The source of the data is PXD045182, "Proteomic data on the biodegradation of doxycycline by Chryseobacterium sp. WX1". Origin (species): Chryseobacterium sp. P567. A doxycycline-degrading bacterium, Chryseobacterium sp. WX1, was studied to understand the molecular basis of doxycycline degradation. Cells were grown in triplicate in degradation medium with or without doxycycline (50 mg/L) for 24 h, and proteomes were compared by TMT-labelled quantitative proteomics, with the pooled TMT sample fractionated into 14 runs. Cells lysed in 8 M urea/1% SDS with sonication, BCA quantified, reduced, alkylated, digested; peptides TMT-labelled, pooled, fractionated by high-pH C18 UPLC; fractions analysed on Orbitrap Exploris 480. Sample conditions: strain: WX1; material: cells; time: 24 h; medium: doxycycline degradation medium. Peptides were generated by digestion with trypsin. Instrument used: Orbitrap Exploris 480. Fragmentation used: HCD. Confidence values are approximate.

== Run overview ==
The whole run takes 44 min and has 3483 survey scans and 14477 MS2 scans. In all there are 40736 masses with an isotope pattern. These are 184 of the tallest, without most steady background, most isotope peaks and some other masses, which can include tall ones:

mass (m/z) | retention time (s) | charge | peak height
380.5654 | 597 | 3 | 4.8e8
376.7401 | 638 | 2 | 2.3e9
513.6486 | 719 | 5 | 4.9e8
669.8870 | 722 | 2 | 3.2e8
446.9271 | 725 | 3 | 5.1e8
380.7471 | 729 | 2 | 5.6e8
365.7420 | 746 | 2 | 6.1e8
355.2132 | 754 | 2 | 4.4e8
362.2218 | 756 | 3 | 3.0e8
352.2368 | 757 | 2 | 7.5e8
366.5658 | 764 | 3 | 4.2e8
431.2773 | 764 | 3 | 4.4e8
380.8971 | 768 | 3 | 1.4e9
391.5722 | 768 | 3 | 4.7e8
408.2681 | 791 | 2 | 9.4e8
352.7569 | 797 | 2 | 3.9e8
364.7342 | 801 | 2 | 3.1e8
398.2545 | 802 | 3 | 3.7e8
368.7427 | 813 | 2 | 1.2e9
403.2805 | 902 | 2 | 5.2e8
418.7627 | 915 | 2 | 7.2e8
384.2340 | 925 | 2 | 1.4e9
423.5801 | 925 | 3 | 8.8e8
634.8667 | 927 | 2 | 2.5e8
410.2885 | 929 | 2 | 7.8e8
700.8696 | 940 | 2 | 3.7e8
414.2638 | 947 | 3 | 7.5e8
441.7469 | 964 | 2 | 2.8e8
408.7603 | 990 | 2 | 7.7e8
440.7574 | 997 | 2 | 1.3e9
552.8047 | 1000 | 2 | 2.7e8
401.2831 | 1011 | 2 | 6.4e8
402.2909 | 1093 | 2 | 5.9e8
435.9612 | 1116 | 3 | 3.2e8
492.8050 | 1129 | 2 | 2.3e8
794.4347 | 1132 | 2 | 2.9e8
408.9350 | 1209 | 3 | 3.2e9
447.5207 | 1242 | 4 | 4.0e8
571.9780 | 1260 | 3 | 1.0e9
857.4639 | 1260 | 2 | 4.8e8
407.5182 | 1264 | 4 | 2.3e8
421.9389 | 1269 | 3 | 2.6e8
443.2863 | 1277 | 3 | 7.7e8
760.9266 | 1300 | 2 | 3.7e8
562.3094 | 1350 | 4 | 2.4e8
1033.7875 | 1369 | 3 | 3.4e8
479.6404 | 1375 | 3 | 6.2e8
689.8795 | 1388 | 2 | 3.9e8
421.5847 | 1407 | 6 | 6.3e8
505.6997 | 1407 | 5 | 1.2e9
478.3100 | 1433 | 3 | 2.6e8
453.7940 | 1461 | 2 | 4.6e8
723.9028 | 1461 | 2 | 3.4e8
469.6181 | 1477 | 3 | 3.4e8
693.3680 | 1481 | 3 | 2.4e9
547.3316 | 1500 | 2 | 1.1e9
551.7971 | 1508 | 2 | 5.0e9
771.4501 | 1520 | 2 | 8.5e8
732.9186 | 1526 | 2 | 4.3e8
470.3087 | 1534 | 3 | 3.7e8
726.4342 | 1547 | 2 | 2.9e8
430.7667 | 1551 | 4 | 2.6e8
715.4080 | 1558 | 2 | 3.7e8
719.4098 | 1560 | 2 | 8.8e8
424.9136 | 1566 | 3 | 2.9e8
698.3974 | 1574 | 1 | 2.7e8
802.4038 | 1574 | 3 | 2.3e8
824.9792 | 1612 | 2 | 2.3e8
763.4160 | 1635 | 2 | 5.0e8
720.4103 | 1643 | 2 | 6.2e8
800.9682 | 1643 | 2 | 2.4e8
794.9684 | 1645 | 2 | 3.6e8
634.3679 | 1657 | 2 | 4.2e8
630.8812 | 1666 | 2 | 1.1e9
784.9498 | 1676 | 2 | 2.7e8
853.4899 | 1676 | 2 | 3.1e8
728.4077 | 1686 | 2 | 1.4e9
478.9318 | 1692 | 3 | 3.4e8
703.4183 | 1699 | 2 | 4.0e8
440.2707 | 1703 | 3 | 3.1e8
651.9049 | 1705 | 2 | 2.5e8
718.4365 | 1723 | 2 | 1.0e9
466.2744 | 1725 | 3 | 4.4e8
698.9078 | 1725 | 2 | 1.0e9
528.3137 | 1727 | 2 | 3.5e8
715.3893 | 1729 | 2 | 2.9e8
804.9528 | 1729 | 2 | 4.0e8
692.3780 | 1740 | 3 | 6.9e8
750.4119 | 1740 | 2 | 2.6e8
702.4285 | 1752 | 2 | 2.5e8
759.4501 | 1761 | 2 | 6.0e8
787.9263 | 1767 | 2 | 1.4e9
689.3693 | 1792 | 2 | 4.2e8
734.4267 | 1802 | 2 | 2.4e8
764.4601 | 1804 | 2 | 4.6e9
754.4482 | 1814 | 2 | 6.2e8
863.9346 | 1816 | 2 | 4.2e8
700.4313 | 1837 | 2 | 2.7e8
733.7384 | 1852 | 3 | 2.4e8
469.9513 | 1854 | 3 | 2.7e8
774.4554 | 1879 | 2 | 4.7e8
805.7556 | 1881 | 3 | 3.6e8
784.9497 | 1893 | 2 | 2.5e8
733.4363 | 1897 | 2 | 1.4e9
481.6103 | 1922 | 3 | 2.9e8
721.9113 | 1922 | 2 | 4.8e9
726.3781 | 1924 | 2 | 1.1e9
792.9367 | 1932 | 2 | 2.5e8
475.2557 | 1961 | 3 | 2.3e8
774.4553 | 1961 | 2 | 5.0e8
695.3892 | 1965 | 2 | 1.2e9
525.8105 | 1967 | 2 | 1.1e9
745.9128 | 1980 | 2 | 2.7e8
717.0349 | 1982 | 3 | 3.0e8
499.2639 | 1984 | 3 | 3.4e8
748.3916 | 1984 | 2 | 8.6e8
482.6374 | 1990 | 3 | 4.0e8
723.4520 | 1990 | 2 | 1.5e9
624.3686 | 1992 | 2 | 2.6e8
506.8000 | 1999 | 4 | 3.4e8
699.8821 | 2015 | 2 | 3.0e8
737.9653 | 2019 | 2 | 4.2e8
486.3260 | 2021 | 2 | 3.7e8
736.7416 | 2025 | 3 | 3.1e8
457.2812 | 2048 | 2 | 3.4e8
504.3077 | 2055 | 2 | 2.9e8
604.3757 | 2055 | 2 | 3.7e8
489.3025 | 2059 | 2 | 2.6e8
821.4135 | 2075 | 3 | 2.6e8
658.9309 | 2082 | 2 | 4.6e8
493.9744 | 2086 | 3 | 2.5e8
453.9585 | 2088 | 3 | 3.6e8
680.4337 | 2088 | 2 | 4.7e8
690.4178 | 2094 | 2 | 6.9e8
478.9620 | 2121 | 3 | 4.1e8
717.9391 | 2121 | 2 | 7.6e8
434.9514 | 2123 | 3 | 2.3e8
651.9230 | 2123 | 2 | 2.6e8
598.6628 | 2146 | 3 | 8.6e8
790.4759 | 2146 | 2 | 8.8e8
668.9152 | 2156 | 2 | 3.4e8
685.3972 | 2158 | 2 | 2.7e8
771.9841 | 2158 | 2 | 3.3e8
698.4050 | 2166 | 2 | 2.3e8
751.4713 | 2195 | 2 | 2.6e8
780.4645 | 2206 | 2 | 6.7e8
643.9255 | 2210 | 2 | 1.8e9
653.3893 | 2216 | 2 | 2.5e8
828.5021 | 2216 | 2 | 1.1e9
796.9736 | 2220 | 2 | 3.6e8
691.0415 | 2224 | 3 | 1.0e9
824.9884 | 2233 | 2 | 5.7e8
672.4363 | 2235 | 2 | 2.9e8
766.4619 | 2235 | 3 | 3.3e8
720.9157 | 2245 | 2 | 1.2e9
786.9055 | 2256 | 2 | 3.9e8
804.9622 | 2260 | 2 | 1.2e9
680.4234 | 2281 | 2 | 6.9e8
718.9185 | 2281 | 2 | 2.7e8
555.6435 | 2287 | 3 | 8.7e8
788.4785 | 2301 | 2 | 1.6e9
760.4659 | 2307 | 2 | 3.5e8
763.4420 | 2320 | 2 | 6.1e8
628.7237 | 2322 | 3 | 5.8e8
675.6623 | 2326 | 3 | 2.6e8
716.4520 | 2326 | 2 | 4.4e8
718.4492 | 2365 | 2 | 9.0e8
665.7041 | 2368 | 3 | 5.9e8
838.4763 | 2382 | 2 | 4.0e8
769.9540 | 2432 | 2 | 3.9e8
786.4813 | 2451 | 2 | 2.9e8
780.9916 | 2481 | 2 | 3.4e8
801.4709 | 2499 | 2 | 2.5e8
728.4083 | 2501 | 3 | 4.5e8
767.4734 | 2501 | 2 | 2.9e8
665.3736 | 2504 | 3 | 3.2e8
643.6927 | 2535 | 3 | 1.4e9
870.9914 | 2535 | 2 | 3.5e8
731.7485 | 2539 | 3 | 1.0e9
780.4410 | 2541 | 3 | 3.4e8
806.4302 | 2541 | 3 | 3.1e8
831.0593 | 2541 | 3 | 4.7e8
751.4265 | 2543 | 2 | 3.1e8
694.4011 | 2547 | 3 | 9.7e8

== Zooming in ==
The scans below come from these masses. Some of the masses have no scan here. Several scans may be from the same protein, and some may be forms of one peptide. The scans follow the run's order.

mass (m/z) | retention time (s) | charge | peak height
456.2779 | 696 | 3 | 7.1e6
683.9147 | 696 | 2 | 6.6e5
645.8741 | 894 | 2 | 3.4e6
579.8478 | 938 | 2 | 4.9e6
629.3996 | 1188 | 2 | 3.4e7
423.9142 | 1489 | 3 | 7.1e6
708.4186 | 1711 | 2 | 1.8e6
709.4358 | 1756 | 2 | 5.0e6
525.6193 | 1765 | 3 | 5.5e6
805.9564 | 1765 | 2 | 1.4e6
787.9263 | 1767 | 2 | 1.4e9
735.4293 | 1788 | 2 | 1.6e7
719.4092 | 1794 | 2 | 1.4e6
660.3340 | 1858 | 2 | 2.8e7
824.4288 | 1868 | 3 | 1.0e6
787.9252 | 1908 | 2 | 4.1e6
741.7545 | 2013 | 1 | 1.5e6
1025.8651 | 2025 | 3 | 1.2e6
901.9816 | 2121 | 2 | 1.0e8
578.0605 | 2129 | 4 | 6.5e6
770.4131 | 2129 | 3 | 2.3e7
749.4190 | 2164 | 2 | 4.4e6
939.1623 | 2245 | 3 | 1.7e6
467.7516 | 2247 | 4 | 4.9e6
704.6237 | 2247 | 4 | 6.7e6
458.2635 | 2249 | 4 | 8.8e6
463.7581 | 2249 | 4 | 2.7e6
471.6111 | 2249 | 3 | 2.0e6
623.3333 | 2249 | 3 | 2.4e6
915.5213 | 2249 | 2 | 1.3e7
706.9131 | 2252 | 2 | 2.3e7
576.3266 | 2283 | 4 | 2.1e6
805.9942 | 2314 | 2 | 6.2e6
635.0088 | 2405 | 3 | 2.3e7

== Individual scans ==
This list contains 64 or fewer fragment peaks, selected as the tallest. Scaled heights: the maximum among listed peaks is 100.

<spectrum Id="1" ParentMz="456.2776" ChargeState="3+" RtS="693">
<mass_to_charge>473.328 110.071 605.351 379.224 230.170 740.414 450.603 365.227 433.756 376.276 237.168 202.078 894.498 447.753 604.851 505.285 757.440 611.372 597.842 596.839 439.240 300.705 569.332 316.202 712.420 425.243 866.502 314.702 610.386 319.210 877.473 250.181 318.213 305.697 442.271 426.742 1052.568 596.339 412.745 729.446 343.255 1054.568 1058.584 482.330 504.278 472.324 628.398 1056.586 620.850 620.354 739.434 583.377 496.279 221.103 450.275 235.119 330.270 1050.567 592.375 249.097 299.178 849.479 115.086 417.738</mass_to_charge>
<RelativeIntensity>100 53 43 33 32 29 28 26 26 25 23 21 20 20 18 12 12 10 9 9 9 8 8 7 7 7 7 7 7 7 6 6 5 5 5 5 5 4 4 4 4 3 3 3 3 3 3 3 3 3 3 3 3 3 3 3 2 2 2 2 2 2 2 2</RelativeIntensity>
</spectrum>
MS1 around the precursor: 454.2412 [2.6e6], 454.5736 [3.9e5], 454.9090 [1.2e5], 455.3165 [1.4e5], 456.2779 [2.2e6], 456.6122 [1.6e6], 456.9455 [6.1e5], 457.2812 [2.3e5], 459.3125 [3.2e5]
Proposed peptide: (tmt)-IREEHPK(tmt)
Confidence in the match: 99%
Protein: YigZ family protein (EU348_14230, A0A411DPP1, Chryseobacterium indologenes)
What each peak is:
- imm. H, 110.071
- whole tag, 230.170
- internal HP, 235.119
- y2^2, 237.168
- b2^2, 250.181
- y3^2, 305.697
- b3^2, 314.702
- b1, 343.255
- y1, 376.276
- b4^2, 379.224
- b5-NH3^2, 439.240
- b5^2, 447.753
- precursor-H2O^3, 450.275
- precursor-NH3^3, 450.603
- y2, 473.328
- b2-NH3, 482.330
- b6^2, 496.279
- y6-NH3^2, 504.278
- y3-H2O, 592.375
- y3, 610.386
- b3-NH3, 611.372
- b3, 628.398
- a4, 729.446
- y4, 739.434
- b4-NH3, 740.414
- b4, 757.440
- a5, 866.502
- b5-NH3, 877.473
- b5, 894.498

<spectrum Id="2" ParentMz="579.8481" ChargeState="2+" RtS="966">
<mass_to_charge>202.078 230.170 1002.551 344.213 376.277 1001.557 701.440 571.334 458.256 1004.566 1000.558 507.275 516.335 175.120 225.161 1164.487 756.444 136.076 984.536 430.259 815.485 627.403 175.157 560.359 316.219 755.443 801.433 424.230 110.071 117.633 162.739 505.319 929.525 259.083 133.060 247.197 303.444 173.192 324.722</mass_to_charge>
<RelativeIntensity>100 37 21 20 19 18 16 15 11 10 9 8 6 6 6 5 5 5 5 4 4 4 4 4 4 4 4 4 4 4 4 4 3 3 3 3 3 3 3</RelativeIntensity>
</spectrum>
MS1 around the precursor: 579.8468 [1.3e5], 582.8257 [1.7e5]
Proposed peptide: unassigned

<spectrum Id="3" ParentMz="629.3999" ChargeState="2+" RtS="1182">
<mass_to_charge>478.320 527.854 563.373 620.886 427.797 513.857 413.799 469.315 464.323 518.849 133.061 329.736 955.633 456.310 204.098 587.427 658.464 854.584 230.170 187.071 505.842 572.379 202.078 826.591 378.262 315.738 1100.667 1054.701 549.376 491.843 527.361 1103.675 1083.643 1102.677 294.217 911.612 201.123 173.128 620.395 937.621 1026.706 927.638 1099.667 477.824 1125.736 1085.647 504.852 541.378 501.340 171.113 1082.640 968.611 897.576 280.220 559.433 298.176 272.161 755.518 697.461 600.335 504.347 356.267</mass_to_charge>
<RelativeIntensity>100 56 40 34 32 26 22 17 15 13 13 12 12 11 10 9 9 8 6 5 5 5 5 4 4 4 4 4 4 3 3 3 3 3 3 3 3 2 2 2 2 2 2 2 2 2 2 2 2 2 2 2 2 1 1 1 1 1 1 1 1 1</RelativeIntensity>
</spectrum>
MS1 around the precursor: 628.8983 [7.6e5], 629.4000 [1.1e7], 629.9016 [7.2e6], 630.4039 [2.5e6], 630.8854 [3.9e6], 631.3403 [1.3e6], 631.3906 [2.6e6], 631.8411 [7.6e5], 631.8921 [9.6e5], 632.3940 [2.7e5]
Proposed peptide: (tmt)-K(tmt)APVTVAN
Confidence in the match: 99%
Protein: peptidylprolyl isomerase (EU348_21225, A0A411DUA7, Chryseobacterium indologenes)
What each peak is:
- y1, 133.061
- internal VA, 171.113
- internal VT-CO, 173.128
- y2-NH3, 187.071
- internal VT, 201.123
- y2, 204.098
- whole tag, 230.170
- internal TVA, 272.161
- internal PVT, 298.176
- b4^2, 427.797
- b5-H2O^2, 469.315
- b5^2, 478.320
- b6-H2O^2, 518.849
- b6^2, 527.854
- a1, 559.433
- b7^2, 563.373
- b1, 587.427
- y6, 600.335
- precursor-H2O^2, 620.395
- precursor-NH3^2, 620.886
- b2, 658.464
- b3, 755.518
- a4, 826.591
- b4, 854.584
- a5, 927.638
- b5-H2O, 937.621
- b5, 955.633
- a6, 1026.706
- b6, 1054.701
- b7, 1125.736

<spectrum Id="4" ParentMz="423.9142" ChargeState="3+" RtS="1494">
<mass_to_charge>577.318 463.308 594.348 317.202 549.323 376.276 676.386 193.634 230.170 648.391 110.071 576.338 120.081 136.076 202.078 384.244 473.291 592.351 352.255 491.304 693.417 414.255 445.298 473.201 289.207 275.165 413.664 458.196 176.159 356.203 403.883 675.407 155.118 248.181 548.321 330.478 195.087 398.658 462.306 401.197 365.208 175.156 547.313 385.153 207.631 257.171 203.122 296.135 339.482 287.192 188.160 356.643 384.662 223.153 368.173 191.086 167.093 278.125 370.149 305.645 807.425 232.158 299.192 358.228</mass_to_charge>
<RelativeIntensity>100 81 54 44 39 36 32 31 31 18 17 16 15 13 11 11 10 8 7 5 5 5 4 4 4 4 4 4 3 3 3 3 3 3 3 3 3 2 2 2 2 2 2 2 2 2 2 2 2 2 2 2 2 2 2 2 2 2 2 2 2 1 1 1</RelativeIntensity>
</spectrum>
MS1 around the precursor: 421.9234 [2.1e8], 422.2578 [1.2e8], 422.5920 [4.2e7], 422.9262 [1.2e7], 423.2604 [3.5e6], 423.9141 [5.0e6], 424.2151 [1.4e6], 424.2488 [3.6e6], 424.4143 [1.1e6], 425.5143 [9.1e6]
Proposed peptide: (tmt)-SPYVMSK(tmt)
Confidence in the match: 99%
Protein: Beta-ketoadipyl-CoA thiolase (pcaF, A0AAD0YYA5, Chryseobacterium indologenes)
What each peak is:
- imm. Y, 136.076
- y2-H2O^2, 223.153
- whole tag, 230.170
- y2^2, 232.158
- a1, 289.207
- b1, 317.202
- y1, 376.276
- b2, 414.255
- y2-H2O, 445.298
- y2, 463.308
- a3, 549.323
- y3-H2O, 576.338
- b3, 577.318
- y3, 594.348
- a4, 648.391
- y4-H2O, 675.407
- b4, 676.386
- y4, 693.417
- b5, 807.425

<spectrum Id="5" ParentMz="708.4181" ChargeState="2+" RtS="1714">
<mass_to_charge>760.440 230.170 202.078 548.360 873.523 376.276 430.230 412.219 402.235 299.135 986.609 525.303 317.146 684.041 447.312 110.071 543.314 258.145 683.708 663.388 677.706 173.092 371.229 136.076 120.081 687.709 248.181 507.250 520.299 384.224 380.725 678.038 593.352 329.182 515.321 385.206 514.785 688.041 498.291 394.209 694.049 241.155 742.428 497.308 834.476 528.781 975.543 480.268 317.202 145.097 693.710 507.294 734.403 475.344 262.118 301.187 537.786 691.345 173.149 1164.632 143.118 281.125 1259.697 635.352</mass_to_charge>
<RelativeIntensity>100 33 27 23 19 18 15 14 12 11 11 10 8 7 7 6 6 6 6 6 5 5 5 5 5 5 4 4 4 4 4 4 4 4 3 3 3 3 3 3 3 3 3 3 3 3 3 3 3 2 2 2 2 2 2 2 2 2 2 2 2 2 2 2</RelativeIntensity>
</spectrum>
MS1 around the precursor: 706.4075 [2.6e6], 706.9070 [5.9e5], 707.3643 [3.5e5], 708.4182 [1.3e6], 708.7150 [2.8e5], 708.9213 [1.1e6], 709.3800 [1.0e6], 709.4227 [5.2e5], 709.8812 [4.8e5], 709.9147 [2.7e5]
Proposed peptide: TASGIIIPDTAK(tmt)
Confidence in the match: 99%
Protein: Co-chaperonin GroES (groES, A0A1Z3W4N7, Chryseobacterium indologenes)
What each peak is:
- a2, 145.097
- b2, 173.092
- whole tag, 230.170
- internal SGI, 258.145
- b4-H2O, 299.135
- b4, 317.146
- internal ASGI, 329.182
- internal SGII, 371.229
- y1, 376.276
- a5, 402.235
- b5-H2O, 412.219
- b5, 430.230
- y2, 447.312
- a6, 515.321
- b6-H2O, 525.303
- b6, 543.314
- y3, 548.360
- y4, 663.388
- y5-H2O, 742.428
- y5, 760.440
- y6, 873.523
- y7, 986.609

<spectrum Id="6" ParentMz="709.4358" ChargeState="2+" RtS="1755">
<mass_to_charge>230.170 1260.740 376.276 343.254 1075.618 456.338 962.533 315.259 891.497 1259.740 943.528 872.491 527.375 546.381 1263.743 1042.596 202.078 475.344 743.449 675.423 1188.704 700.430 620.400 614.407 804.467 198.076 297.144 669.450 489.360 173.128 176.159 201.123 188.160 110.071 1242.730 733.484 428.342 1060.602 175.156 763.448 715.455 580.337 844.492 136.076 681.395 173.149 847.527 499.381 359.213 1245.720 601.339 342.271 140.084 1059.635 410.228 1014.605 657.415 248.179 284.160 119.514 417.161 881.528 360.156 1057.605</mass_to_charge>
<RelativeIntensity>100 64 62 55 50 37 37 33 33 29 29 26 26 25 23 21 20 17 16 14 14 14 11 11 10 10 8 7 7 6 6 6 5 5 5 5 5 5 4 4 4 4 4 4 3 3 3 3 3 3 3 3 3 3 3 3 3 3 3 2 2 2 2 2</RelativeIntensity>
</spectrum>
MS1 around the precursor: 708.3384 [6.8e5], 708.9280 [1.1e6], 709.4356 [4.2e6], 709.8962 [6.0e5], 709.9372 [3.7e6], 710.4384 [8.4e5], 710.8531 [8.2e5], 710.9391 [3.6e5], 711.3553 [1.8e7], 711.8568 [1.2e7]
Proposed peptide: (tmt)-ILASEEAVK(tmt)
Confidence in the match: 99%
Protein: Beta-ketoadipyl-CoA thiolase (pcaF, A0AAD0YYA5, Chryseobacterium indologenes)
What each peak is:
- whole tag, 230.170
- a1, 315.259
- b1, 343.254
- y1, 376.276
- internal ASEE, 417.161
- a2, 428.342
- b2, 456.338
- y2, 475.344
- a3, 499.381
- b3, 527.375
- y3, 546.381
- b4, 614.407
- y4-H2O, 657.415
- y4, 675.423
- precursor-H2O^2, 700.430
- a5, 715.455
- b5, 743.449
- y5, 804.467
- a6, 844.492
- b6, 872.491
- y6, 891.497
- b7, 943.528
- y7, 962.533
- a8, 1014.605
- b8, 1042.596
- y8-H2O, 1057.605
- y8, 1075.618

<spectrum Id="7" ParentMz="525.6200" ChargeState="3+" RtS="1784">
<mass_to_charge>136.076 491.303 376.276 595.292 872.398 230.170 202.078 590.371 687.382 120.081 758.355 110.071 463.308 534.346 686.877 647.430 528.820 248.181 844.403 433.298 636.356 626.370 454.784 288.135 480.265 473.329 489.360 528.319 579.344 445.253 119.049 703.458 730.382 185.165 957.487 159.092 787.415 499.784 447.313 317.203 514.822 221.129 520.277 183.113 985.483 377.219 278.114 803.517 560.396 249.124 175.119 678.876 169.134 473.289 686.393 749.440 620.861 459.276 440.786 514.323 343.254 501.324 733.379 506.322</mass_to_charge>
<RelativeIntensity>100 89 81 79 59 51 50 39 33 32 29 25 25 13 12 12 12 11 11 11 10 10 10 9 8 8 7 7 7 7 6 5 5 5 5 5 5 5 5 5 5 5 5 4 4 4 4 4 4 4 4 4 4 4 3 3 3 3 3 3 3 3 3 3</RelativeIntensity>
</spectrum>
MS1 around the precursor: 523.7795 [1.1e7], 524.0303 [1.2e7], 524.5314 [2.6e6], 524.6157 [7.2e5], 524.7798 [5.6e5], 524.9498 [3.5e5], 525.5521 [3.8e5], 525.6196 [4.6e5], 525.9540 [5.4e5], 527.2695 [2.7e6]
Proposed peptide: (tmt)-SYDYNLVDK(tmt)
Confidence in the match: 99%
Protein: Small ribosomal subunit protein uS10 (rpsJ, A0A0N0ZUR8, Chryseobacterium indologenes)
What each peak is:
- imm. Y, 136.076
- whole tag, 230.170
- internal YN, 278.114
- b1, 317.203
- y1, 376.276
- y2-H2O, 473.289
- b2, 480.265
- y2, 491.303
- y3, 590.371
- b3, 595.292
- y4, 703.458
- b4, 758.355
- a5, 844.403
- b5, 872.398
- a6, 957.487
- b6, 985.483

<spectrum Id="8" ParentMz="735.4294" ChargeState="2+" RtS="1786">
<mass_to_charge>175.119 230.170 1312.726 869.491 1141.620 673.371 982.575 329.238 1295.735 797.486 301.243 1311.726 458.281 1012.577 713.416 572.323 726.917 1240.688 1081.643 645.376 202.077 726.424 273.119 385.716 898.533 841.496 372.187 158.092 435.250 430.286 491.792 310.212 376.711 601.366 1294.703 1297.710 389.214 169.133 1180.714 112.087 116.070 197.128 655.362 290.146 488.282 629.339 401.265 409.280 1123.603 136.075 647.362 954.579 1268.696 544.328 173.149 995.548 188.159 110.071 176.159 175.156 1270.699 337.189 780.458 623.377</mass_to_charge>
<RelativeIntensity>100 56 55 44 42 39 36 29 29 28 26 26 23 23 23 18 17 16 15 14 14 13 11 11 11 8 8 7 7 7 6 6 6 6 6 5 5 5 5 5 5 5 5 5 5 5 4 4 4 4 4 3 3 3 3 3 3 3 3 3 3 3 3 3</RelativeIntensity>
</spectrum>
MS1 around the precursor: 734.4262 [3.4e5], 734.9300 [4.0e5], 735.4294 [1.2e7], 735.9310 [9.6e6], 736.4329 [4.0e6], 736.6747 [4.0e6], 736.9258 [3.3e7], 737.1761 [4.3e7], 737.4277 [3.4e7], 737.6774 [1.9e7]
Proposed peptide: (tmt)-VENTPVLVVDR
Confidence in the match: 99%
Protein: ABC transporter permease (EU348_02925, A0A411DIF8, Chryseobacterium indologenes)
What each peak is:
- imm. R-NH3, 112.087
- y1-NH3, 158.092
- internal PV-CO, 169.133
- y1, 175.119
- internal PV, 197.128
- whole tag, 230.170
- y2-NH3, 273.119
- y2, 290.146
- a1, 301.243
- internal PVL, 310.212
- b1, 329.238
- y3-NH3, 372.187
- y3, 389.214
- internal PVLV, 409.280
- a2, 430.286
- b2, 458.281
- y4, 488.282
- a3, 544.328
- b3, 572.323
- y5, 601.366
- internal PVLVVD, 623.377
- a4, 645.376
- b4-H2O, 655.362
- b4, 673.371
- precursor-H2O^2, 726.424
- precursor-NH3^2, 726.917
- y7-NH3, 780.458
- y7, 797.486
- a6, 841.496
- b6, 869.491
- y8, 898.533
- a7, 954.579
- b7, 982.575
- y9-NH3, 995.548
- y9, 1012.577
- b8, 1081.643
- y10-H2O, 1123.603
- y10, 1141.620
- b9, 1180.714
- b10, 1295.735

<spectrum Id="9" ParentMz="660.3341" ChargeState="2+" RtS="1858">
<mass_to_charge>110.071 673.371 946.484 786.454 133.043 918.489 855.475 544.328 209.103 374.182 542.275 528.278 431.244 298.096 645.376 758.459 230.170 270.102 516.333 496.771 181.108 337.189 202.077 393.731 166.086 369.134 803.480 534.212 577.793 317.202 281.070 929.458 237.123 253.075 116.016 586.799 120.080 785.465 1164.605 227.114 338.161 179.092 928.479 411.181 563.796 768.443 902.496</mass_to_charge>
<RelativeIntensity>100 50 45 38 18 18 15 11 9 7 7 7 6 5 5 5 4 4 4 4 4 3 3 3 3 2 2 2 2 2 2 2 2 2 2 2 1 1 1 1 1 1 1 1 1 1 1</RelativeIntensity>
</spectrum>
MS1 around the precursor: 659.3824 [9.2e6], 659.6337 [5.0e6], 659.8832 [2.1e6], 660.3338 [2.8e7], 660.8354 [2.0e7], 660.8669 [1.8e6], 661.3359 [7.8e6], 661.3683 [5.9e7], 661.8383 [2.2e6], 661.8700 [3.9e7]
Proposed peptide: (tmt)-SNIELC(cam)HAF
Confidence in the match: 99%
Protein: Universal stress protein (EU348_21840, A0A411DTN8, Chryseobacterium indologenes)
What each peak is:
- imm. H, 110.071
- imm. F, 120.080
- imm. C(cam), 133.043
- y1, 166.086
- internal HA-CO, 181.108
- internal HA, 209.103
- whole tag, 230.170
- y2, 237.123
- internal C(cam)H-CO, 270.102
- internal C(cam)H, 298.096
- b1, 317.202
- internal C(cam)HA, 369.134
- y3, 374.182
- internal LC(cam)H, 411.181
- b2, 431.244
- a3, 516.333
- y4, 534.212
- b7^2, 542.275
- b3, 544.328
- b8^2, 577.793
- a4, 645.376
- b4, 673.371
- a5, 758.459
- b5-H2O, 768.443
- b5, 786.454
- a6, 918.489
- b6-H2O, 928.479
- b6-NH3, 929.458
- b6, 946.484

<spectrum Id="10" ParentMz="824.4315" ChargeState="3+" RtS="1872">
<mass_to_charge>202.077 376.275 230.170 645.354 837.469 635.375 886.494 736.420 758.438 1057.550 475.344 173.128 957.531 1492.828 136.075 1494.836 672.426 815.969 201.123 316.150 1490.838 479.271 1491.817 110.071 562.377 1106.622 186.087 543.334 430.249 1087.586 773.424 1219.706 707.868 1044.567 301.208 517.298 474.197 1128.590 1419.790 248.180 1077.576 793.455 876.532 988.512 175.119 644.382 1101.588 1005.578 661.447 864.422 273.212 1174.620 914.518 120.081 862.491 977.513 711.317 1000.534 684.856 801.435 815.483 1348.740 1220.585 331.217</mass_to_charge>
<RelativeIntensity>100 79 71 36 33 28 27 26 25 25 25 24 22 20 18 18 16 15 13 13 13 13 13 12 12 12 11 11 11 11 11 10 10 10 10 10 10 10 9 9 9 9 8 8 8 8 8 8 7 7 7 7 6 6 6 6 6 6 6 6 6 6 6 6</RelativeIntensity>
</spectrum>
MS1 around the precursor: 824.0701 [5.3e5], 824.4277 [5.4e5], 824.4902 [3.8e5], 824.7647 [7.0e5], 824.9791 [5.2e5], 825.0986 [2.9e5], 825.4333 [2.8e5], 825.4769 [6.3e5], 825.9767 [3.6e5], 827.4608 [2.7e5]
Proposed peptide: (tmt)-TWQIQASGQNAGYTTC(cam)VK(tmt)
Confidence in the match: 99%
Protein: Glycosyl hydrolase (EU348_09565, A0A411DM29, Chryseobacterium indologenes)
What each peak is:
- imm. Y, 136.075
- whole tag, 230.170
- b1, 331.217
- y1, 376.275
- y2, 475.344
- b2, 517.298
- y3, 635.375
- b3, 645.354
- y4, 736.420
- b4, 758.438
- y5, 837.469
- b5, 886.494
- b6, 957.531
- y6, 1000.534
- b7, 1044.567
- y7, 1057.550
- b8, 1101.588
- y8, 1128.590

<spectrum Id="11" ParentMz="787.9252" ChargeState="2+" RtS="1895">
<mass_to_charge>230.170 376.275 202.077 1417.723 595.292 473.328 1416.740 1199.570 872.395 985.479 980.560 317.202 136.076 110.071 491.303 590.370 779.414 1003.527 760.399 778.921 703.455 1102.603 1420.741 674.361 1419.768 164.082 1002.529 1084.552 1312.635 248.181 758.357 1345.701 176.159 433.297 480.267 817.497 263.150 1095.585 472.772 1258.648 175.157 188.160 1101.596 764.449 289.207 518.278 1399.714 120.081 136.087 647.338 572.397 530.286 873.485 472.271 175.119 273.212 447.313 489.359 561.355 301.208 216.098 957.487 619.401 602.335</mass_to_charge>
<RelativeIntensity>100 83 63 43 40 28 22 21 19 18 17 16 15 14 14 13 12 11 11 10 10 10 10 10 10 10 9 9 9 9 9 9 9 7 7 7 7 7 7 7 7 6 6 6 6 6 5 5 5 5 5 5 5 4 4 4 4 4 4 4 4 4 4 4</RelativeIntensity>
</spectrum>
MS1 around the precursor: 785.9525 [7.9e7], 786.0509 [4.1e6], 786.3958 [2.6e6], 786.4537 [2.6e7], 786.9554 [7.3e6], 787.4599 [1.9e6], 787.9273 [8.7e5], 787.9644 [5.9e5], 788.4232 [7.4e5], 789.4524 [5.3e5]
The same neutral mass as scan 7, in a different charge state, but 2 min later. The peaks in common include that scan's b3, b4, b5, b6, y1, y2, y3 and y4.
Proposed peptide: (tmt)-SYDYNLVDK(tmt)
Confidence in the match: 99%
Protein: Small ribosomal subunit protein uS10 (rpsJ, A0A0N0ZUR8, Chryseobacterium indologenes)
What each peak is:
- imm. Y, 136.076
- whole tag, 230.170
- a1, 289.207
- b1, 317.202
- y1, 376.275
- b2, 480.267
- y2, 491.303
- y3, 590.370
- b3, 595.292
- y4, 703.455
- b4, 758.357
- precursor-H2O^2, 778.921
- precursor-NH3^2, 779.414
- y5, 817.497
- b5, 872.395
- a6, 957.487
- y6, 980.560
- b6, 985.479
- b7, 1084.552
- y7, 1095.585
- b8, 1199.570
- y8, 1258.648

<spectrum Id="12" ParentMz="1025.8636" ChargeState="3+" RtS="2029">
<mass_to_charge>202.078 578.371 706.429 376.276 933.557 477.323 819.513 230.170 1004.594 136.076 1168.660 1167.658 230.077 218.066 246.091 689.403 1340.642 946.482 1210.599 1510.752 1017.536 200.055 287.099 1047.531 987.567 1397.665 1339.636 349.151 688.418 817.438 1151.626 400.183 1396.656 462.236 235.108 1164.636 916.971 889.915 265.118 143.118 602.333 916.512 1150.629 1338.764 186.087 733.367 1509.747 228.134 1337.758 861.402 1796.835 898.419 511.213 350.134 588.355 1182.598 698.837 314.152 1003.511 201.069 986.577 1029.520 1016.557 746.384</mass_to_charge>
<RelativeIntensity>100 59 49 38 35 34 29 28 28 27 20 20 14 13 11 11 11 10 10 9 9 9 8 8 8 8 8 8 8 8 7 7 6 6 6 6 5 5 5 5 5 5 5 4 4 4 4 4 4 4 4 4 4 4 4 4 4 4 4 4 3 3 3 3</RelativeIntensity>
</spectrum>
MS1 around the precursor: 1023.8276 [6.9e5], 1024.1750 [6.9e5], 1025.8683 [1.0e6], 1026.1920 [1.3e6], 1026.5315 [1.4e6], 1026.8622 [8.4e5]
Proposed peptide: MNVDK(tmt)ETYEGLNDGLYANLQTTK(tmt)
Confidence in the match: 99%
Protein: peptidylprolyl isomerase (EU348_21225, A0A411DUA7, Chryseobacterium indologenes)
What each peak is:
- imm. Y, 136.076
- internal AN, 186.087
- internal LN, 228.134
- internal ND, 230.077
- whole tag, 230.170
- internal YA, 235.108
- b2, 246.091
- internal TY, 265.118
- internal NDG, 287.099
- internal YAN, 349.151
- internal YEG, 350.134
- y1, 376.276
- internal GLND, 400.183
- internal LYAN, 462.236
- y2, 477.323
- y3, 578.371
- internal K(tmt)ET, 588.355
- internal DK(tmt)E, 602.333
- y4-H2O, 688.418
- y4-NH3, 689.403
- b10^2, 698.837
- y4, 706.429
- b5, 817.438
- y5, 819.513
- b13-NH3^2, 861.402
- b14-NH3^2, 889.915
- b14^2, 898.419
- y6, 933.557
- b6, 946.482
- y7-H2O, 986.577
- y7-NH3, 987.567
- y7, 1004.594
- b7-H2O, 1029.520
- b7, 1047.531
- y8-NH3, 1150.629
- y8, 1167.658
- y8 13C, 1168.660
- a8, 1182.598
- b8, 1210.599
- y10, 1337.758
- y10 13C, 1338.764
- b9, 1339.636
- b9 13C, 1340.642
- b10, 1396.656
- b10 13C, 1397.665
- b11, 1509.747

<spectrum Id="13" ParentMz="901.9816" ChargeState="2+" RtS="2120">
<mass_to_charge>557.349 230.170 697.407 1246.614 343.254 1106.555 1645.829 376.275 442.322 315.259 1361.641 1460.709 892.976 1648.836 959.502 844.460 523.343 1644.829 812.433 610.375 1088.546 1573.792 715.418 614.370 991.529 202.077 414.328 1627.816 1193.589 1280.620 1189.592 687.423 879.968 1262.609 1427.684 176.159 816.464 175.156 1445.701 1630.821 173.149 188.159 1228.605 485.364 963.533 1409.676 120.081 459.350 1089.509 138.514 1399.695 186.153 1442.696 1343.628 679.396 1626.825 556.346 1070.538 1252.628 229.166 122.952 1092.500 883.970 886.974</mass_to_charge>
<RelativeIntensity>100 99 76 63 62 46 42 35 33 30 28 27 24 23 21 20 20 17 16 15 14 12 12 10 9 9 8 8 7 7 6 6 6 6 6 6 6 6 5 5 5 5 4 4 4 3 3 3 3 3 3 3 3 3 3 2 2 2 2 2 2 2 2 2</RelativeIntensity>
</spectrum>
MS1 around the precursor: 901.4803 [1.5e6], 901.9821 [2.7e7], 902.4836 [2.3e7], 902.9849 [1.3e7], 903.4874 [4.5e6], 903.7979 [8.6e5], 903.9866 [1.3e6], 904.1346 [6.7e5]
Proposed peptide: (tmt)-LVDGTEFDSSFK(tmt)
Confidence in the match: 99%
Protein: peptidylprolyl isomerase (EU348_21225, A0A411DUA7, Chryseobacterium indologenes)
What each peak is:
- imm. F, 120.081
- whole tag, 230.170
- a1, 315.259
- b1, 343.254
- y1, 376.275
- a2, 414.328
- b2, 442.322
- y2, 523.343
- b3, 557.349
- y3, 610.375
- b4, 614.370
- y4-H2O, 679.396
- a5, 687.423
- y4, 697.407
- b5, 715.418
- y5, 812.433
- a6, 816.464
- b6, 844.460
- precursor-H2O^2, 892.976
- y6, 959.502
- a7, 963.533
- b7, 991.529
- y7-H2O, 1070.538
- y7, 1088.546
- b8, 1106.555
- y8, 1189.592
- b9, 1193.589
- y9-H2O, 1228.605
- y9, 1246.614
- a10, 1252.628
- b10-H2O, 1262.609
- b10, 1280.620
- y10-H2O, 1343.628
- y10, 1361.641
- a11, 1399.695
- b11-H2O, 1409.676
- b11, 1427.684
- y11-H2O, 1442.696
- y11, 1460.709

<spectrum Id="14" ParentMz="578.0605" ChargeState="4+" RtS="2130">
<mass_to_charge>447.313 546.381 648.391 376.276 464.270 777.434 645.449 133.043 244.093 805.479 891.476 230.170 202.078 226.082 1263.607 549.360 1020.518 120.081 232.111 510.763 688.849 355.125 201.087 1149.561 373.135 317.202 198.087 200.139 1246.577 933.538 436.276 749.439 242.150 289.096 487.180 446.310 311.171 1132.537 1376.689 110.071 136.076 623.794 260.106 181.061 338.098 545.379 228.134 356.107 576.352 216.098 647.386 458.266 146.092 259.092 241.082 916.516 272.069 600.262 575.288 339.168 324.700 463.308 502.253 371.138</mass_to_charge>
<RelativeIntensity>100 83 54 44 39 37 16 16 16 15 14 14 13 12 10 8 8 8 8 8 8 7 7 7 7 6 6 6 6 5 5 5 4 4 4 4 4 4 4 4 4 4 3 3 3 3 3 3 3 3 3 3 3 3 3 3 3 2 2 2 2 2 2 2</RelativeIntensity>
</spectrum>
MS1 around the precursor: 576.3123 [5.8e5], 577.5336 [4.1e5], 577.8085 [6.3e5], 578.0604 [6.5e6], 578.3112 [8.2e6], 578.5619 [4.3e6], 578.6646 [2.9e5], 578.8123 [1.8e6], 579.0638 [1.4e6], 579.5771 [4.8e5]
Proposed peptide: (tmt)-SFIAENEENIQC(cam)VVAK(tmt)
Confidence in the match: 99%
Protein: Acyl-CoA reductase (EU348_21285, A0A411DTC6, Chryseobacterium indologenes)
What each peak is:
- imm. F, 120.081
- imm. C(cam), 133.043
- internal NI-CO, 200.139
- internal AE, 201.087
- internal EN-CO, 216.098
- internal EN-H2O, 226.082
- internal NI, 228.134
- whole tag, 230.170
- internal C(cam)V-CO, 232.111
- internal EE-H2O, 241.082
- internal IQ, 242.150
- internal EN, 244.093
- internal EE, 259.092
- internal C(cam)V, 260.106
- internal QC(cam), 289.096
- b1, 317.202
- internal ENE-H2O, 355.125
- internal ENE, 373.135
- y1, 376.276
- a2, 436.276
- y2, 447.313
- b2, 464.270
- internal NEEN, 487.180
- y3, 546.381
- a3, 549.360
- y4, 645.449
- b4, 648.391
- a5, 749.439
- b5, 777.434
- y5, 805.479
- b6, 891.476
- y6-NH3, 916.516
- y6, 933.538
- b7, 1020.518
- b8-NH3, 1132.537
- b8, 1149.561
- b9-NH3, 1246.577
- b9, 1263.607
- b10, 1376.689

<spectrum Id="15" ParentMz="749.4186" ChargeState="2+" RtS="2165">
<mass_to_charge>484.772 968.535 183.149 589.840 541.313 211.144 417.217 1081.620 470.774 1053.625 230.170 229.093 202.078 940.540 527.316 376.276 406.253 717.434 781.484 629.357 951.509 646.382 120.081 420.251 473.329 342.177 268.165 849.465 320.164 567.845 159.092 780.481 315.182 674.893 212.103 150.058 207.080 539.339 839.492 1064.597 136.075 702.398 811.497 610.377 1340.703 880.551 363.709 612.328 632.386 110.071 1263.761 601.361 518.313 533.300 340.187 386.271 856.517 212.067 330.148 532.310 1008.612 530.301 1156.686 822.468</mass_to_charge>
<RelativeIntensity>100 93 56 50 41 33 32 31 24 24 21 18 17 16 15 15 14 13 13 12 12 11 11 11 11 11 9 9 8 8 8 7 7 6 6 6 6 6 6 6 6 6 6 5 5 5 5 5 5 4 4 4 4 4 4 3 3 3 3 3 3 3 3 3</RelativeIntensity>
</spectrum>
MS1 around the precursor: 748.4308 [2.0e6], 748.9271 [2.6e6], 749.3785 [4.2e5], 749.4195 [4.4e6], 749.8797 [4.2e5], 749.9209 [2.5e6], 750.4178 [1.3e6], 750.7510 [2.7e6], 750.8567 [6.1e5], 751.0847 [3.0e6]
Proposed peptide: (tmt)-RNEPIEIPIGM
Confidence in the match: 99%
Protein: peptidylprolyl isomerase (EU348_21225, A0A411DUA7, Chryseobacterium indologenes)
What each peak is:
- y1, 150.058
- internal PI-CO, 183.149
- y2, 207.080
- internal PI, 211.144
- whole tag, 230.170
- internal PIG, 268.165
- y3, 320.164
- internal EPI, 340.187
- b1, 386.271
- y4, 417.217
- b5^2, 420.251
- b6^2, 484.772
- y5, 530.301
- b7-H2O^2, 532.310
- b7^2, 541.313
- b8^2, 589.840
- a3, 601.361
- b3-NH3, 612.328
- b3, 629.357
- b9^2, 646.382
- b10^2, 674.893
- a5, 811.497
- b5-NH3, 822.468
- b5, 839.492
- a6, 940.540
- b6-NH3, 951.509
- b6, 968.535
- a7, 1053.625
- b7-NH3, 1064.597
- b7, 1081.620

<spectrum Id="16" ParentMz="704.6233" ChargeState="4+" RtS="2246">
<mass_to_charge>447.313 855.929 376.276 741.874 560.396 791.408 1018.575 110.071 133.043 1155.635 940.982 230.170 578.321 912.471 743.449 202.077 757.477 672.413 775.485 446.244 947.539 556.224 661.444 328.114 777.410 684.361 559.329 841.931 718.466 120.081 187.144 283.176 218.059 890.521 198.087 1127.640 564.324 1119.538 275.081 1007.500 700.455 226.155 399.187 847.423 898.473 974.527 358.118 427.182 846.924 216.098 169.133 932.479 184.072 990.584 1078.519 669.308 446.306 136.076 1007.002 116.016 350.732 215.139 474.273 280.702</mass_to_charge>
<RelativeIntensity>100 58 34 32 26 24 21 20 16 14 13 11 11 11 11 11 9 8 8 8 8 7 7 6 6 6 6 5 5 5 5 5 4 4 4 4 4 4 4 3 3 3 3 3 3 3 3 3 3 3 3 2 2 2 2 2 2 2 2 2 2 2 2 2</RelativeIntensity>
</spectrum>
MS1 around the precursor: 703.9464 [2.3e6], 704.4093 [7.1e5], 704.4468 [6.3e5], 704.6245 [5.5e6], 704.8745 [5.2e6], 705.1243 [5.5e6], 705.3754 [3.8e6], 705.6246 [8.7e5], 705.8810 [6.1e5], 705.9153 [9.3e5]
Proposed peptide: (tmt)-TDILAFGAHPDDVELGC(cam)GGTIAK(tmt)
Confidence in the match: 99%
Protein: Bacillithiol biosynthesis deacetylase BshB1 (bshB1, A0A411DHX9, Chryseobacterium indologenes)
What each peak is:
- imm. H, 110.071
- imm. F, 120.081
- imm. C(cam), 133.043
- internal TI-CO, 187.144
- internal GGT-H2O, 198.087
- internal TI, 215.139
- internal GGT, 216.098
- internal GC(cam), 218.059
- whole tag, 230.170
- internal GC(cam)G, 275.081
- y3^2, 280.702
- internal PDD, 328.114
- y5-H2O^2, 350.732
- y1, 376.276
- internal PDDV, 427.182
- b2, 446.244
- y2, 447.313
- internal PDDVE, 556.224
- b3, 559.329
- y3, 560.396
- b9^2, 578.321
- y4, 661.444
- internal PDDVEL, 669.308
- b4, 672.413
- b11^2, 684.361
- y5-H2O, 700.455
- y5, 718.466
- b12^2, 741.874
- b5, 743.449
- y6-H2O, 757.477
- y6, 775.485
- b13^2, 791.408
- b14-H2O^2, 846.924
- b14-H2O^2 13C, 847.423
- b14^2, 855.929
- b6, 890.521
- b15^2, 912.471
- b16^2, 940.982
- b7, 947.539
- y8-H2O, 974.527
- a8, 990.584
- b8, 1018.575
- b20-H2O^2, 1119.538
- a9, 1127.640
- b9, 1155.635

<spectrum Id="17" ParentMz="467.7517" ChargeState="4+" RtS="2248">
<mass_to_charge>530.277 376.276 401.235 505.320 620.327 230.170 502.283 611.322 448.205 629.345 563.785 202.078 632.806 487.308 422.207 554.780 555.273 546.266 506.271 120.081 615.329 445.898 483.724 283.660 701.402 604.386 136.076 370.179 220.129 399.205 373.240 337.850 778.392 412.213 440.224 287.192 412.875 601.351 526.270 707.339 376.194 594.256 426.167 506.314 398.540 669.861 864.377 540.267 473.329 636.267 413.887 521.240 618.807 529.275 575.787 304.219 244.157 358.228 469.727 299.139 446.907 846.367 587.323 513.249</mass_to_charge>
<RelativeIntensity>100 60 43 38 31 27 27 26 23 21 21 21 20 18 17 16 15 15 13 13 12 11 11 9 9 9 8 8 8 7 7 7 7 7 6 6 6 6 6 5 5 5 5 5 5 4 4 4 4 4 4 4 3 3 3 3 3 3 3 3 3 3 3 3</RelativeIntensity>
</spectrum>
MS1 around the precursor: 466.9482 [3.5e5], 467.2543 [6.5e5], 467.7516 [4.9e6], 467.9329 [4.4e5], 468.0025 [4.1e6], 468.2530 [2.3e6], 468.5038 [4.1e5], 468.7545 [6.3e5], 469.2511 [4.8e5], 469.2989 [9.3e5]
Proposed peptide: (tmt)-GNEVIDAIANVEK(tmt) and a calcium ion in place of two protons (+37.947 Da), position not fixed by the fragments
Confidence in the match: 90%
Protein: peptidylprolyl isomerase (EU348_21225, A0A411DUA7, Chryseobacterium indologenes)
What each peak is:
- whole tag, 230.170
- y2-H2O^2, 244.157
- b1, 287.192
- a2, 373.240
- y1, 376.276
- b2, 401.235
- y2-H2O, 487.308
- a3, 502.283
- y2, 505.320
- b3-NH3, 513.249
- b3, 530.277
- y8-H2O^2, 554.780
- y8-NH3^2, 555.273
- y8^2, 563.785
- a4, 601.351
- y3, 604.386
- y9-H2O^2, 611.322
- y9^2, 620.327
- b4, 629.345
- y10^2, 669.861
- y4-NH3, 701.402

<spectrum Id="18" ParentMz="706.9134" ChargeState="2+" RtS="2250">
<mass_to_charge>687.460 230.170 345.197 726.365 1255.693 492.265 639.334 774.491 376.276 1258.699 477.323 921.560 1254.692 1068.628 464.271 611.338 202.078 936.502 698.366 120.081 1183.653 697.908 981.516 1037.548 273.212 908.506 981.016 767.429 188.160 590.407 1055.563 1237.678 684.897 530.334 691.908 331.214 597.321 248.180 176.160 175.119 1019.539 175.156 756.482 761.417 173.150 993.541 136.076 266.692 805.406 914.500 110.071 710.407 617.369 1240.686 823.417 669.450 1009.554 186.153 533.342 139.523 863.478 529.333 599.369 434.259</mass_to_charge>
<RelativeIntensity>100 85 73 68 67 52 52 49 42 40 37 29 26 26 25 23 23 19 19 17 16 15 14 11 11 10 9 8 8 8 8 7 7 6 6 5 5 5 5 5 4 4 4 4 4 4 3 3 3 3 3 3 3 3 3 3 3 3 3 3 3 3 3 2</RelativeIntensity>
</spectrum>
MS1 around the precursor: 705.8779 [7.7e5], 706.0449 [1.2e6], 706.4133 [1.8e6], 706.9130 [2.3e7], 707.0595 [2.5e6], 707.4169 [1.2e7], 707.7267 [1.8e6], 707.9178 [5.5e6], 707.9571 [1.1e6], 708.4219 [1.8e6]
Proposed peptide: (tmt)-DFFSPLTK(tmt)
Confidence in the match: 99%
Protein: Outer membrane protein/protective antigen OMA87 (EU348_00910, A0A411DHC4, Chryseobacterium indologenes)
What each peak is:
- imm. F, 120.081
- whole tag, 230.170
- b1, 345.197
- y1, 376.276
- a2, 464.271
- y2, 477.323
- b2, 492.265
- y3, 590.407
- a3, 611.338
- b3, 639.334
- y4-H2O, 669.450
- y4, 687.460
- precursor-H2O^2, 697.908
- a4, 698.366
- b4, 726.365
- y5-H2O, 756.482
- y5, 774.491
- b5-H2O, 805.406
- b5, 823.417
- a6, 908.506
- y6, 921.560
- b6, 936.502
- a7, 1009.554
- b7-H2O, 1019.539
- b7, 1037.548
- y7, 1068.628

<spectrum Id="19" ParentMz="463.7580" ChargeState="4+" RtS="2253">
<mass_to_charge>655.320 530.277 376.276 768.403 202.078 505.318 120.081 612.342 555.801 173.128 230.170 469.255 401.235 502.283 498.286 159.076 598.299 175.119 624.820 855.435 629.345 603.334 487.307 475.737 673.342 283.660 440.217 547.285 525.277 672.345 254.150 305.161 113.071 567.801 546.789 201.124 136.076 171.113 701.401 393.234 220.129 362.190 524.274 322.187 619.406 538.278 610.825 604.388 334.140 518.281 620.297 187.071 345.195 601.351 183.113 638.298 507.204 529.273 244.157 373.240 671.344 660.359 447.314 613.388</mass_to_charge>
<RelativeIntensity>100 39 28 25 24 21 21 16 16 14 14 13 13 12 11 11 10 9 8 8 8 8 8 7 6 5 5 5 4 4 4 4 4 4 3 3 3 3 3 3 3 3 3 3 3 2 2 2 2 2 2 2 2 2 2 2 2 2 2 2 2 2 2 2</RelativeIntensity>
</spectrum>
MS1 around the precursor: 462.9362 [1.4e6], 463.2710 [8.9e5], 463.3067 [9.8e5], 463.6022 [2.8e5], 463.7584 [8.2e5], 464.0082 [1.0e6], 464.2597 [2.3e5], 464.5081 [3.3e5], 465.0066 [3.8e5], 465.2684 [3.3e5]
Relative to scan 17, the neutral mass is about 15.97 Da lighter. Recurring here: that scan's b2, b3, b4, y1, y2 and y3. Shifted by that mass, divided by the ion's charge: scan 17's y8^2 to 555.801, y9^2 to 612.342.
Proposed peptide: (tmt)-GNEVIDAIANVEK(tmt) and a sodium ion in place of a proton (+21.982 Da), position not fixed by the fragments
Confidence in the match: 90%
Protein: peptidylprolyl isomerase (EU348_21225, A0A411DUA7, Chryseobacterium indologenes)
What each peak is:
- whole tag, 230.170
- y2-H2O^2, 244.157
- a2, 373.240
- y1, 376.276
- b2, 401.235
- y2-H2O, 487.307
- a3, 502.283
- y2, 505.318
- b3, 530.277
- y8-NH3^2, 547.285
- y8^2, 555.801
- a4, 601.351
- y9-H2O^2, 603.334
- y3, 604.388
- y9^2, 612.342
- b4, 629.345
- y4-NH3, 701.401

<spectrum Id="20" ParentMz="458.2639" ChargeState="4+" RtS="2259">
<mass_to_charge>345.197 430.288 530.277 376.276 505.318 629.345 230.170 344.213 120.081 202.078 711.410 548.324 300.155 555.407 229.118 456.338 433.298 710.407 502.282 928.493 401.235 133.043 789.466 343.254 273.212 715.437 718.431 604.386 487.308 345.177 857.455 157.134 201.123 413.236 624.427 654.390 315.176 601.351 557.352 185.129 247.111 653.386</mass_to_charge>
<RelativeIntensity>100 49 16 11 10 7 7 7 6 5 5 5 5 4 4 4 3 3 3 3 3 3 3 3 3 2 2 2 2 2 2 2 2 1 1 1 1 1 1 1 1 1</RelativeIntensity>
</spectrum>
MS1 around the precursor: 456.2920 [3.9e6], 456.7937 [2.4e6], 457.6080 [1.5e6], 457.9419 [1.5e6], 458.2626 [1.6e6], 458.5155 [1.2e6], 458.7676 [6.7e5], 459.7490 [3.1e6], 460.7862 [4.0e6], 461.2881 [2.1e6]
Relative to scan 19, the neutral mass is about 21.98 Da lighter. The peaks in common include scan 19's b2, b3, b4, y1, y2 and y3. Moved by the same mass, divided by the ion's charge: scan 19's y9^2 to 601.351.
Proposed peptide: (tmt)-GNEVIDAIANVEK(tmt)
Confidence in the match: 98%
Protein: peptidylprolyl isomerase (EU348_21225, A0A411DUA7, Chryseobacterium indologenes)
What each peak is:
- whole tag, 230.170
- internal IDA, 300.155
- y1, 376.276
- b2, 401.235
- internal IDAI, 413.236
- y2-H2O, 487.308
- a3, 502.282
- y2, 505.318
- b3, 530.277
- y9^2, 601.351
- y3, 604.386
- b4, 629.345
- y4, 718.431
- y5, 789.466
- b6, 857.455
- b7, 928.493

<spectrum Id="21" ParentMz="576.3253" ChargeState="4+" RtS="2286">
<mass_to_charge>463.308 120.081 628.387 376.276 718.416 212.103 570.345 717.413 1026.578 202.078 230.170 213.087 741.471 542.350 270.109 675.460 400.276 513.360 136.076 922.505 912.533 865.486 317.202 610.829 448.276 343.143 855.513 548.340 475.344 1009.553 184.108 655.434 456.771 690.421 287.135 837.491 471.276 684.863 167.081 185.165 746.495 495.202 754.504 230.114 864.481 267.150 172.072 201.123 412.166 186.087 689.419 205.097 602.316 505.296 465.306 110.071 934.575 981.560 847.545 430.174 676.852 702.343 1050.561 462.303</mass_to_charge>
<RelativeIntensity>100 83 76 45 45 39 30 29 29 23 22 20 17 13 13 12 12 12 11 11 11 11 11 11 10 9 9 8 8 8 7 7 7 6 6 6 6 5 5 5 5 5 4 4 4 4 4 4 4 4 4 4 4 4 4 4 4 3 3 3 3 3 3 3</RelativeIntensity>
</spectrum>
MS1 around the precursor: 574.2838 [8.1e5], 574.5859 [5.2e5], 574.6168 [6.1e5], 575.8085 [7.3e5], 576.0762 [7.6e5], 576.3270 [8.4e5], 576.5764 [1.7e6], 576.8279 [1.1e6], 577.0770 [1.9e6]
Proposed peptide: (tmt)-GLLDINGNPNMSTAVISK(tmt)
Confidence in the match: 99%
Protein: DUF4595 domain-containing protein (EU348_17450, A0A411DRB0, Chryseobacterium indologenes)
What each peak is:
- whole tag, 230.170
- internal PNM, 343.143
- y1, 376.276
- b2, 400.276
- internal PNMS, 430.174
- y2, 463.308
- b3, 513.360
- b4, 628.387
- y4, 675.460
- b5, 741.471
- y5, 746.495
- y6, 847.545
- b6, 855.513
- b7, 912.533
- y7, 934.575
- b8-NH3, 1009.553
- b8, 1026.578

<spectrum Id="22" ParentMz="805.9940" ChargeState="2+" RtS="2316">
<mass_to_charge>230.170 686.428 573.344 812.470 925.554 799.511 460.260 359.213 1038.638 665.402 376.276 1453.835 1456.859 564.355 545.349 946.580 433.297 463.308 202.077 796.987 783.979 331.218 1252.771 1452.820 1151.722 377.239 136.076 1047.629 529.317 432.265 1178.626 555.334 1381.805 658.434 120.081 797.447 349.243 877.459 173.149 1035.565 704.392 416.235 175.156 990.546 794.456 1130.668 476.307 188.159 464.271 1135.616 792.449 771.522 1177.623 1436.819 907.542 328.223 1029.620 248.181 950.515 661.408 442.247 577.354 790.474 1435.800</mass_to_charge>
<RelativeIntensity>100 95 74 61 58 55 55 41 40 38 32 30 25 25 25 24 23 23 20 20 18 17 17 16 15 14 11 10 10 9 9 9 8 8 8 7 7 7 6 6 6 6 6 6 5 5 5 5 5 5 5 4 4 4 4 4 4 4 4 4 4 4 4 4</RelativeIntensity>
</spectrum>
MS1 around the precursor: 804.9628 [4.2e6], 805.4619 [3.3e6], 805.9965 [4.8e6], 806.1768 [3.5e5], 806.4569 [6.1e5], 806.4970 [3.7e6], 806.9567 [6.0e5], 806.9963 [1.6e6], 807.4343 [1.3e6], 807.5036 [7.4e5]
Proposed peptide: (tmt)-ETIIIFTTSK(tmt)
Confidence in the match: 99%
Protein: Response regulator transcription factor (EU348_21005, A0A411DT25, Chryseobacterium indologenes)
What each peak is:
- imm. F, 120.081
- whole tag, 230.170
- internal TII, 328.223
- a1, 331.218
- b1, 359.213
- y1, 376.276
- a2, 432.265
- b2-H2O, 442.247
- b2, 460.260
- y2, 463.308
- a3, 545.349
- b3-H2O, 555.334
- y3, 564.355
- b3, 573.344
- a4, 658.434
- y4, 665.402
- b4, 686.428
- a5, 771.522
- y5-H2O, 794.456
- precursor-H2O^2, 796.987
- b5, 799.511
- y5, 812.470
- y6-H2O, 907.542
- y6, 925.554
- b6, 946.580
- b7-H2O, 1029.620
- y7, 1038.638
- b7, 1047.629
- b8-H2O, 1130.668
- y8, 1151.722
- y9, 1252.771

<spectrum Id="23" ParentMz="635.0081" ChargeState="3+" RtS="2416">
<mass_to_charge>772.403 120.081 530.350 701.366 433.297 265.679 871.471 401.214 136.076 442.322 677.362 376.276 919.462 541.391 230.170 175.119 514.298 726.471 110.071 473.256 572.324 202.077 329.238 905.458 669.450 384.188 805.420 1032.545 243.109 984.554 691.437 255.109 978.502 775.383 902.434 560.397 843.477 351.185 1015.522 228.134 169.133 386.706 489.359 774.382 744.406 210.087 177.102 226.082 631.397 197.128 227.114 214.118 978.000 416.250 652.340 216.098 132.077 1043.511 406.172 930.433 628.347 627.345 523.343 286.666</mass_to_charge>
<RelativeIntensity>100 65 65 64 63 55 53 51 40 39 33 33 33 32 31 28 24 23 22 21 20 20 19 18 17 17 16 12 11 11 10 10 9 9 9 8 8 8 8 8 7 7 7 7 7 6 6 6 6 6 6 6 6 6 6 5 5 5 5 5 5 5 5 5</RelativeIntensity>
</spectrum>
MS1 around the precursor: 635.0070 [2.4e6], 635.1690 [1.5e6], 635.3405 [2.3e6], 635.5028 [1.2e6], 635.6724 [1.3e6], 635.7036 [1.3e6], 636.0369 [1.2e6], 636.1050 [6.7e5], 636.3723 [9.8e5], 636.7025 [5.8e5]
Proposed peptide: (tmt)-NEVEAVLNQYIPER
Confidence in the match: 99%
Protein: Alpha/beta fold hydrolase (EU348_03725, A0A411DIY7, Chryseobacterium indologenes)
What each peak is:
- imm. Y, 136.076
- y1, 175.119
- internal LN, 228.134
- whole tag, 230.170
- internal NQ, 243.109
- y3-NH3, 384.188
- y3, 401.214
- internal NQY, 406.172
- b2, 473.256
- y4, 514.298
- b3, 572.324
- y5, 677.362
- b4, 701.366
- a5, 744.406
- b5, 772.403
- y6, 805.420
- a6, 843.477
- b6, 871.471
- y7-NH3, 902.434
- y7, 919.462
- b7, 984.554
- y8-NH3, 1015.522
- y8, 1032.545

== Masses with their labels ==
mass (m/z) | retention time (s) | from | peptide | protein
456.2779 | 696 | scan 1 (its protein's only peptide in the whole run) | (tmt)-IREEHPK(tmt) | YigZ family protein (A0A411DPP1) (rests on one peptide)
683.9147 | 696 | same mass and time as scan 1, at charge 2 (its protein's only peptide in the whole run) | (tmt)-IREEHPK(tmt) | YigZ family protein (A0A411DPP1) (rests on one peptide)
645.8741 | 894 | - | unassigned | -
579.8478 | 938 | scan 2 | unassigned | -
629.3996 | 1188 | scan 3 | (tmt)-K(tmt)APVTVAN | peptidylprolyl isomerase (A0A411DUA7)
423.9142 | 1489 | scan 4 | (tmt)-SPYVMSK(tmt) | pcaF
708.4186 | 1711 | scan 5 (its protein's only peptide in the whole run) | TASGIIIPDTAK(tmt) | groES (rests on one peptide)
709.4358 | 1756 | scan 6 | (tmt)-ILASEEAVK(tmt) | pcaF
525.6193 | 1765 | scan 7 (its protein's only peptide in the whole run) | (tmt)-SYDYNLVDK(tmt) | rpsJ (rests on one peptide)
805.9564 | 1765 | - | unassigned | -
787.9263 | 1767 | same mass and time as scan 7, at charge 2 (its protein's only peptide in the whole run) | (tmt)-SYDYNLVDK(tmt) | rpsJ (rests on one peptide)
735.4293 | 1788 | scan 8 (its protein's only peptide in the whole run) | (tmt)-VENTPVLVVDR | ABC transporter permease (A0A411DIF8) (rests on one peptide)
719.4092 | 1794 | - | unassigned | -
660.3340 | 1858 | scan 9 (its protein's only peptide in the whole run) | (tmt)-SNIELC(cam)HAF | Universal stress protein (A0A411DTN8) (rests on one peptide)
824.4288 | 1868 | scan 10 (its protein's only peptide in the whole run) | (tmt)-TWQIQASGQNAGYTTC(cam)VK(tmt) | Glycosyl hydrolase (A0A411DM29) (rests on one peptide)
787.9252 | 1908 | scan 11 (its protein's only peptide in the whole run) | (tmt)-SYDYNLVDK(tmt) | rpsJ (rests on one peptide)
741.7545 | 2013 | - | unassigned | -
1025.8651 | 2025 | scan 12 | MNVDK(tmt)ETYEGLNDGLYANLQTTK(tmt) | peptidylprolyl isomerase (A0A411DUA7)
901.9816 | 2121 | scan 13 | (tmt)-LVDGTEFDSSFK(tmt) | peptidylprolyl isomerase (A0A411DUA7)
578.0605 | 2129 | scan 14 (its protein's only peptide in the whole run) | (tmt)-SFIAENEENIQC(cam)VVAK(tmt) | Acyl-CoA reductase (A0A411DTC6) (rests on one peptide)
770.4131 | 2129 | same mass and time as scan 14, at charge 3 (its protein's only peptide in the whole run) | (tmt)-SFIAENEENIQC(cam)VVAK(tmt) | Acyl-CoA reductase (A0A411DTC6) (rests on one peptide)
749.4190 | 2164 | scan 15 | (tmt)-RNEPIEIPIGM | peptidylprolyl isomerase (A0A411DUA7)
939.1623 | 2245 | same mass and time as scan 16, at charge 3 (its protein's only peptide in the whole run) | (tmt)-TDILAFGAHPDDVELGC(cam)GGTIAK(tmt) | bshB1 (rests on one peptide)
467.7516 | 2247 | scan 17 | (tmt)-GNEVIDAIANVEK(tmt) with a calcium ion in place of two protons (+37.947 Da); the site is not settled | peptidylprolyl isomerase (A0A411DUA7)
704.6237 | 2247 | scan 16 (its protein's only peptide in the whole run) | (tmt)-TDILAFGAHPDDVELGC(cam)GGTIAK(tmt) | bshB1 (rests on one peptide)
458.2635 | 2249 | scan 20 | (tmt)-GNEVIDAIANVEK(tmt) | peptidylprolyl isomerase (A0A411DUA7)
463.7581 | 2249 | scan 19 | (tmt)-GNEVIDAIANVEK(tmt) and a sodium ion in place of a proton (+21.982 Da), position not fixed by the fragments | peptidylprolyl isomerase (A0A411DUA7)
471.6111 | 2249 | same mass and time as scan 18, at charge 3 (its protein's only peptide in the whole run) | (tmt)-DFFSPLTK(tmt) | Outer membrane protein/protective antigen OMA87 (A0A411DHC4) (rests on one peptide)
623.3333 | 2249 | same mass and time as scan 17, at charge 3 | (tmt)-GNEVIDAIANVEK(tmt) with a calcium ion in place of two protons (+37.947 Da) (unlocalised) | peptidylprolyl isomerase (A0A411DUA7)
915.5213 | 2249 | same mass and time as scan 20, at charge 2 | (tmt)-GNEVIDAIANVEK(tmt) | peptidylprolyl isomerase (A0A411DUA7)
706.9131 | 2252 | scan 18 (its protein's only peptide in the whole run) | (tmt)-DFFSPLTK(tmt) | Outer membrane protein/protective antigen OMA87 (A0A411DHC4) (rests on one peptide)
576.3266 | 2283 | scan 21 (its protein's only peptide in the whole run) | (tmt)-GLLDINGNPNMSTAVISK(tmt) | DUF4595 domain-containing protein (A0A411DRB0) (rests on one peptide)
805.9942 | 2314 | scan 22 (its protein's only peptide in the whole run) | (tmt)-ETIIIFTTSK(tmt) | Response regulator transcription factor (A0A411DT25) (rests on one peptide)
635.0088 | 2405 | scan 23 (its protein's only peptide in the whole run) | (tmt)-NEVEAVLNQYIPER | Alpha/beta fold hydrolase (A0A411DIY7) (rests on one peptide)

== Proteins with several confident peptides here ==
- Scans 3, 12, 13, 15, 17, 19 and 20: 5 peptides of peptidylprolyl isomerase (EU348_21225, A0A411DUA7, Chryseobacterium indologenes). These scans cover residues 10-32, 43-50, 154-166 and 277-299 of its 354 residues.
- Scans 4 and 6: 2 peptides of Beta-ketoadipyl-CoA thiolase (pcaF, A0AAD0YYA5, Chryseobacterium indologenes). These scans cover residues 123-129 and 264-272 of its 401 residues.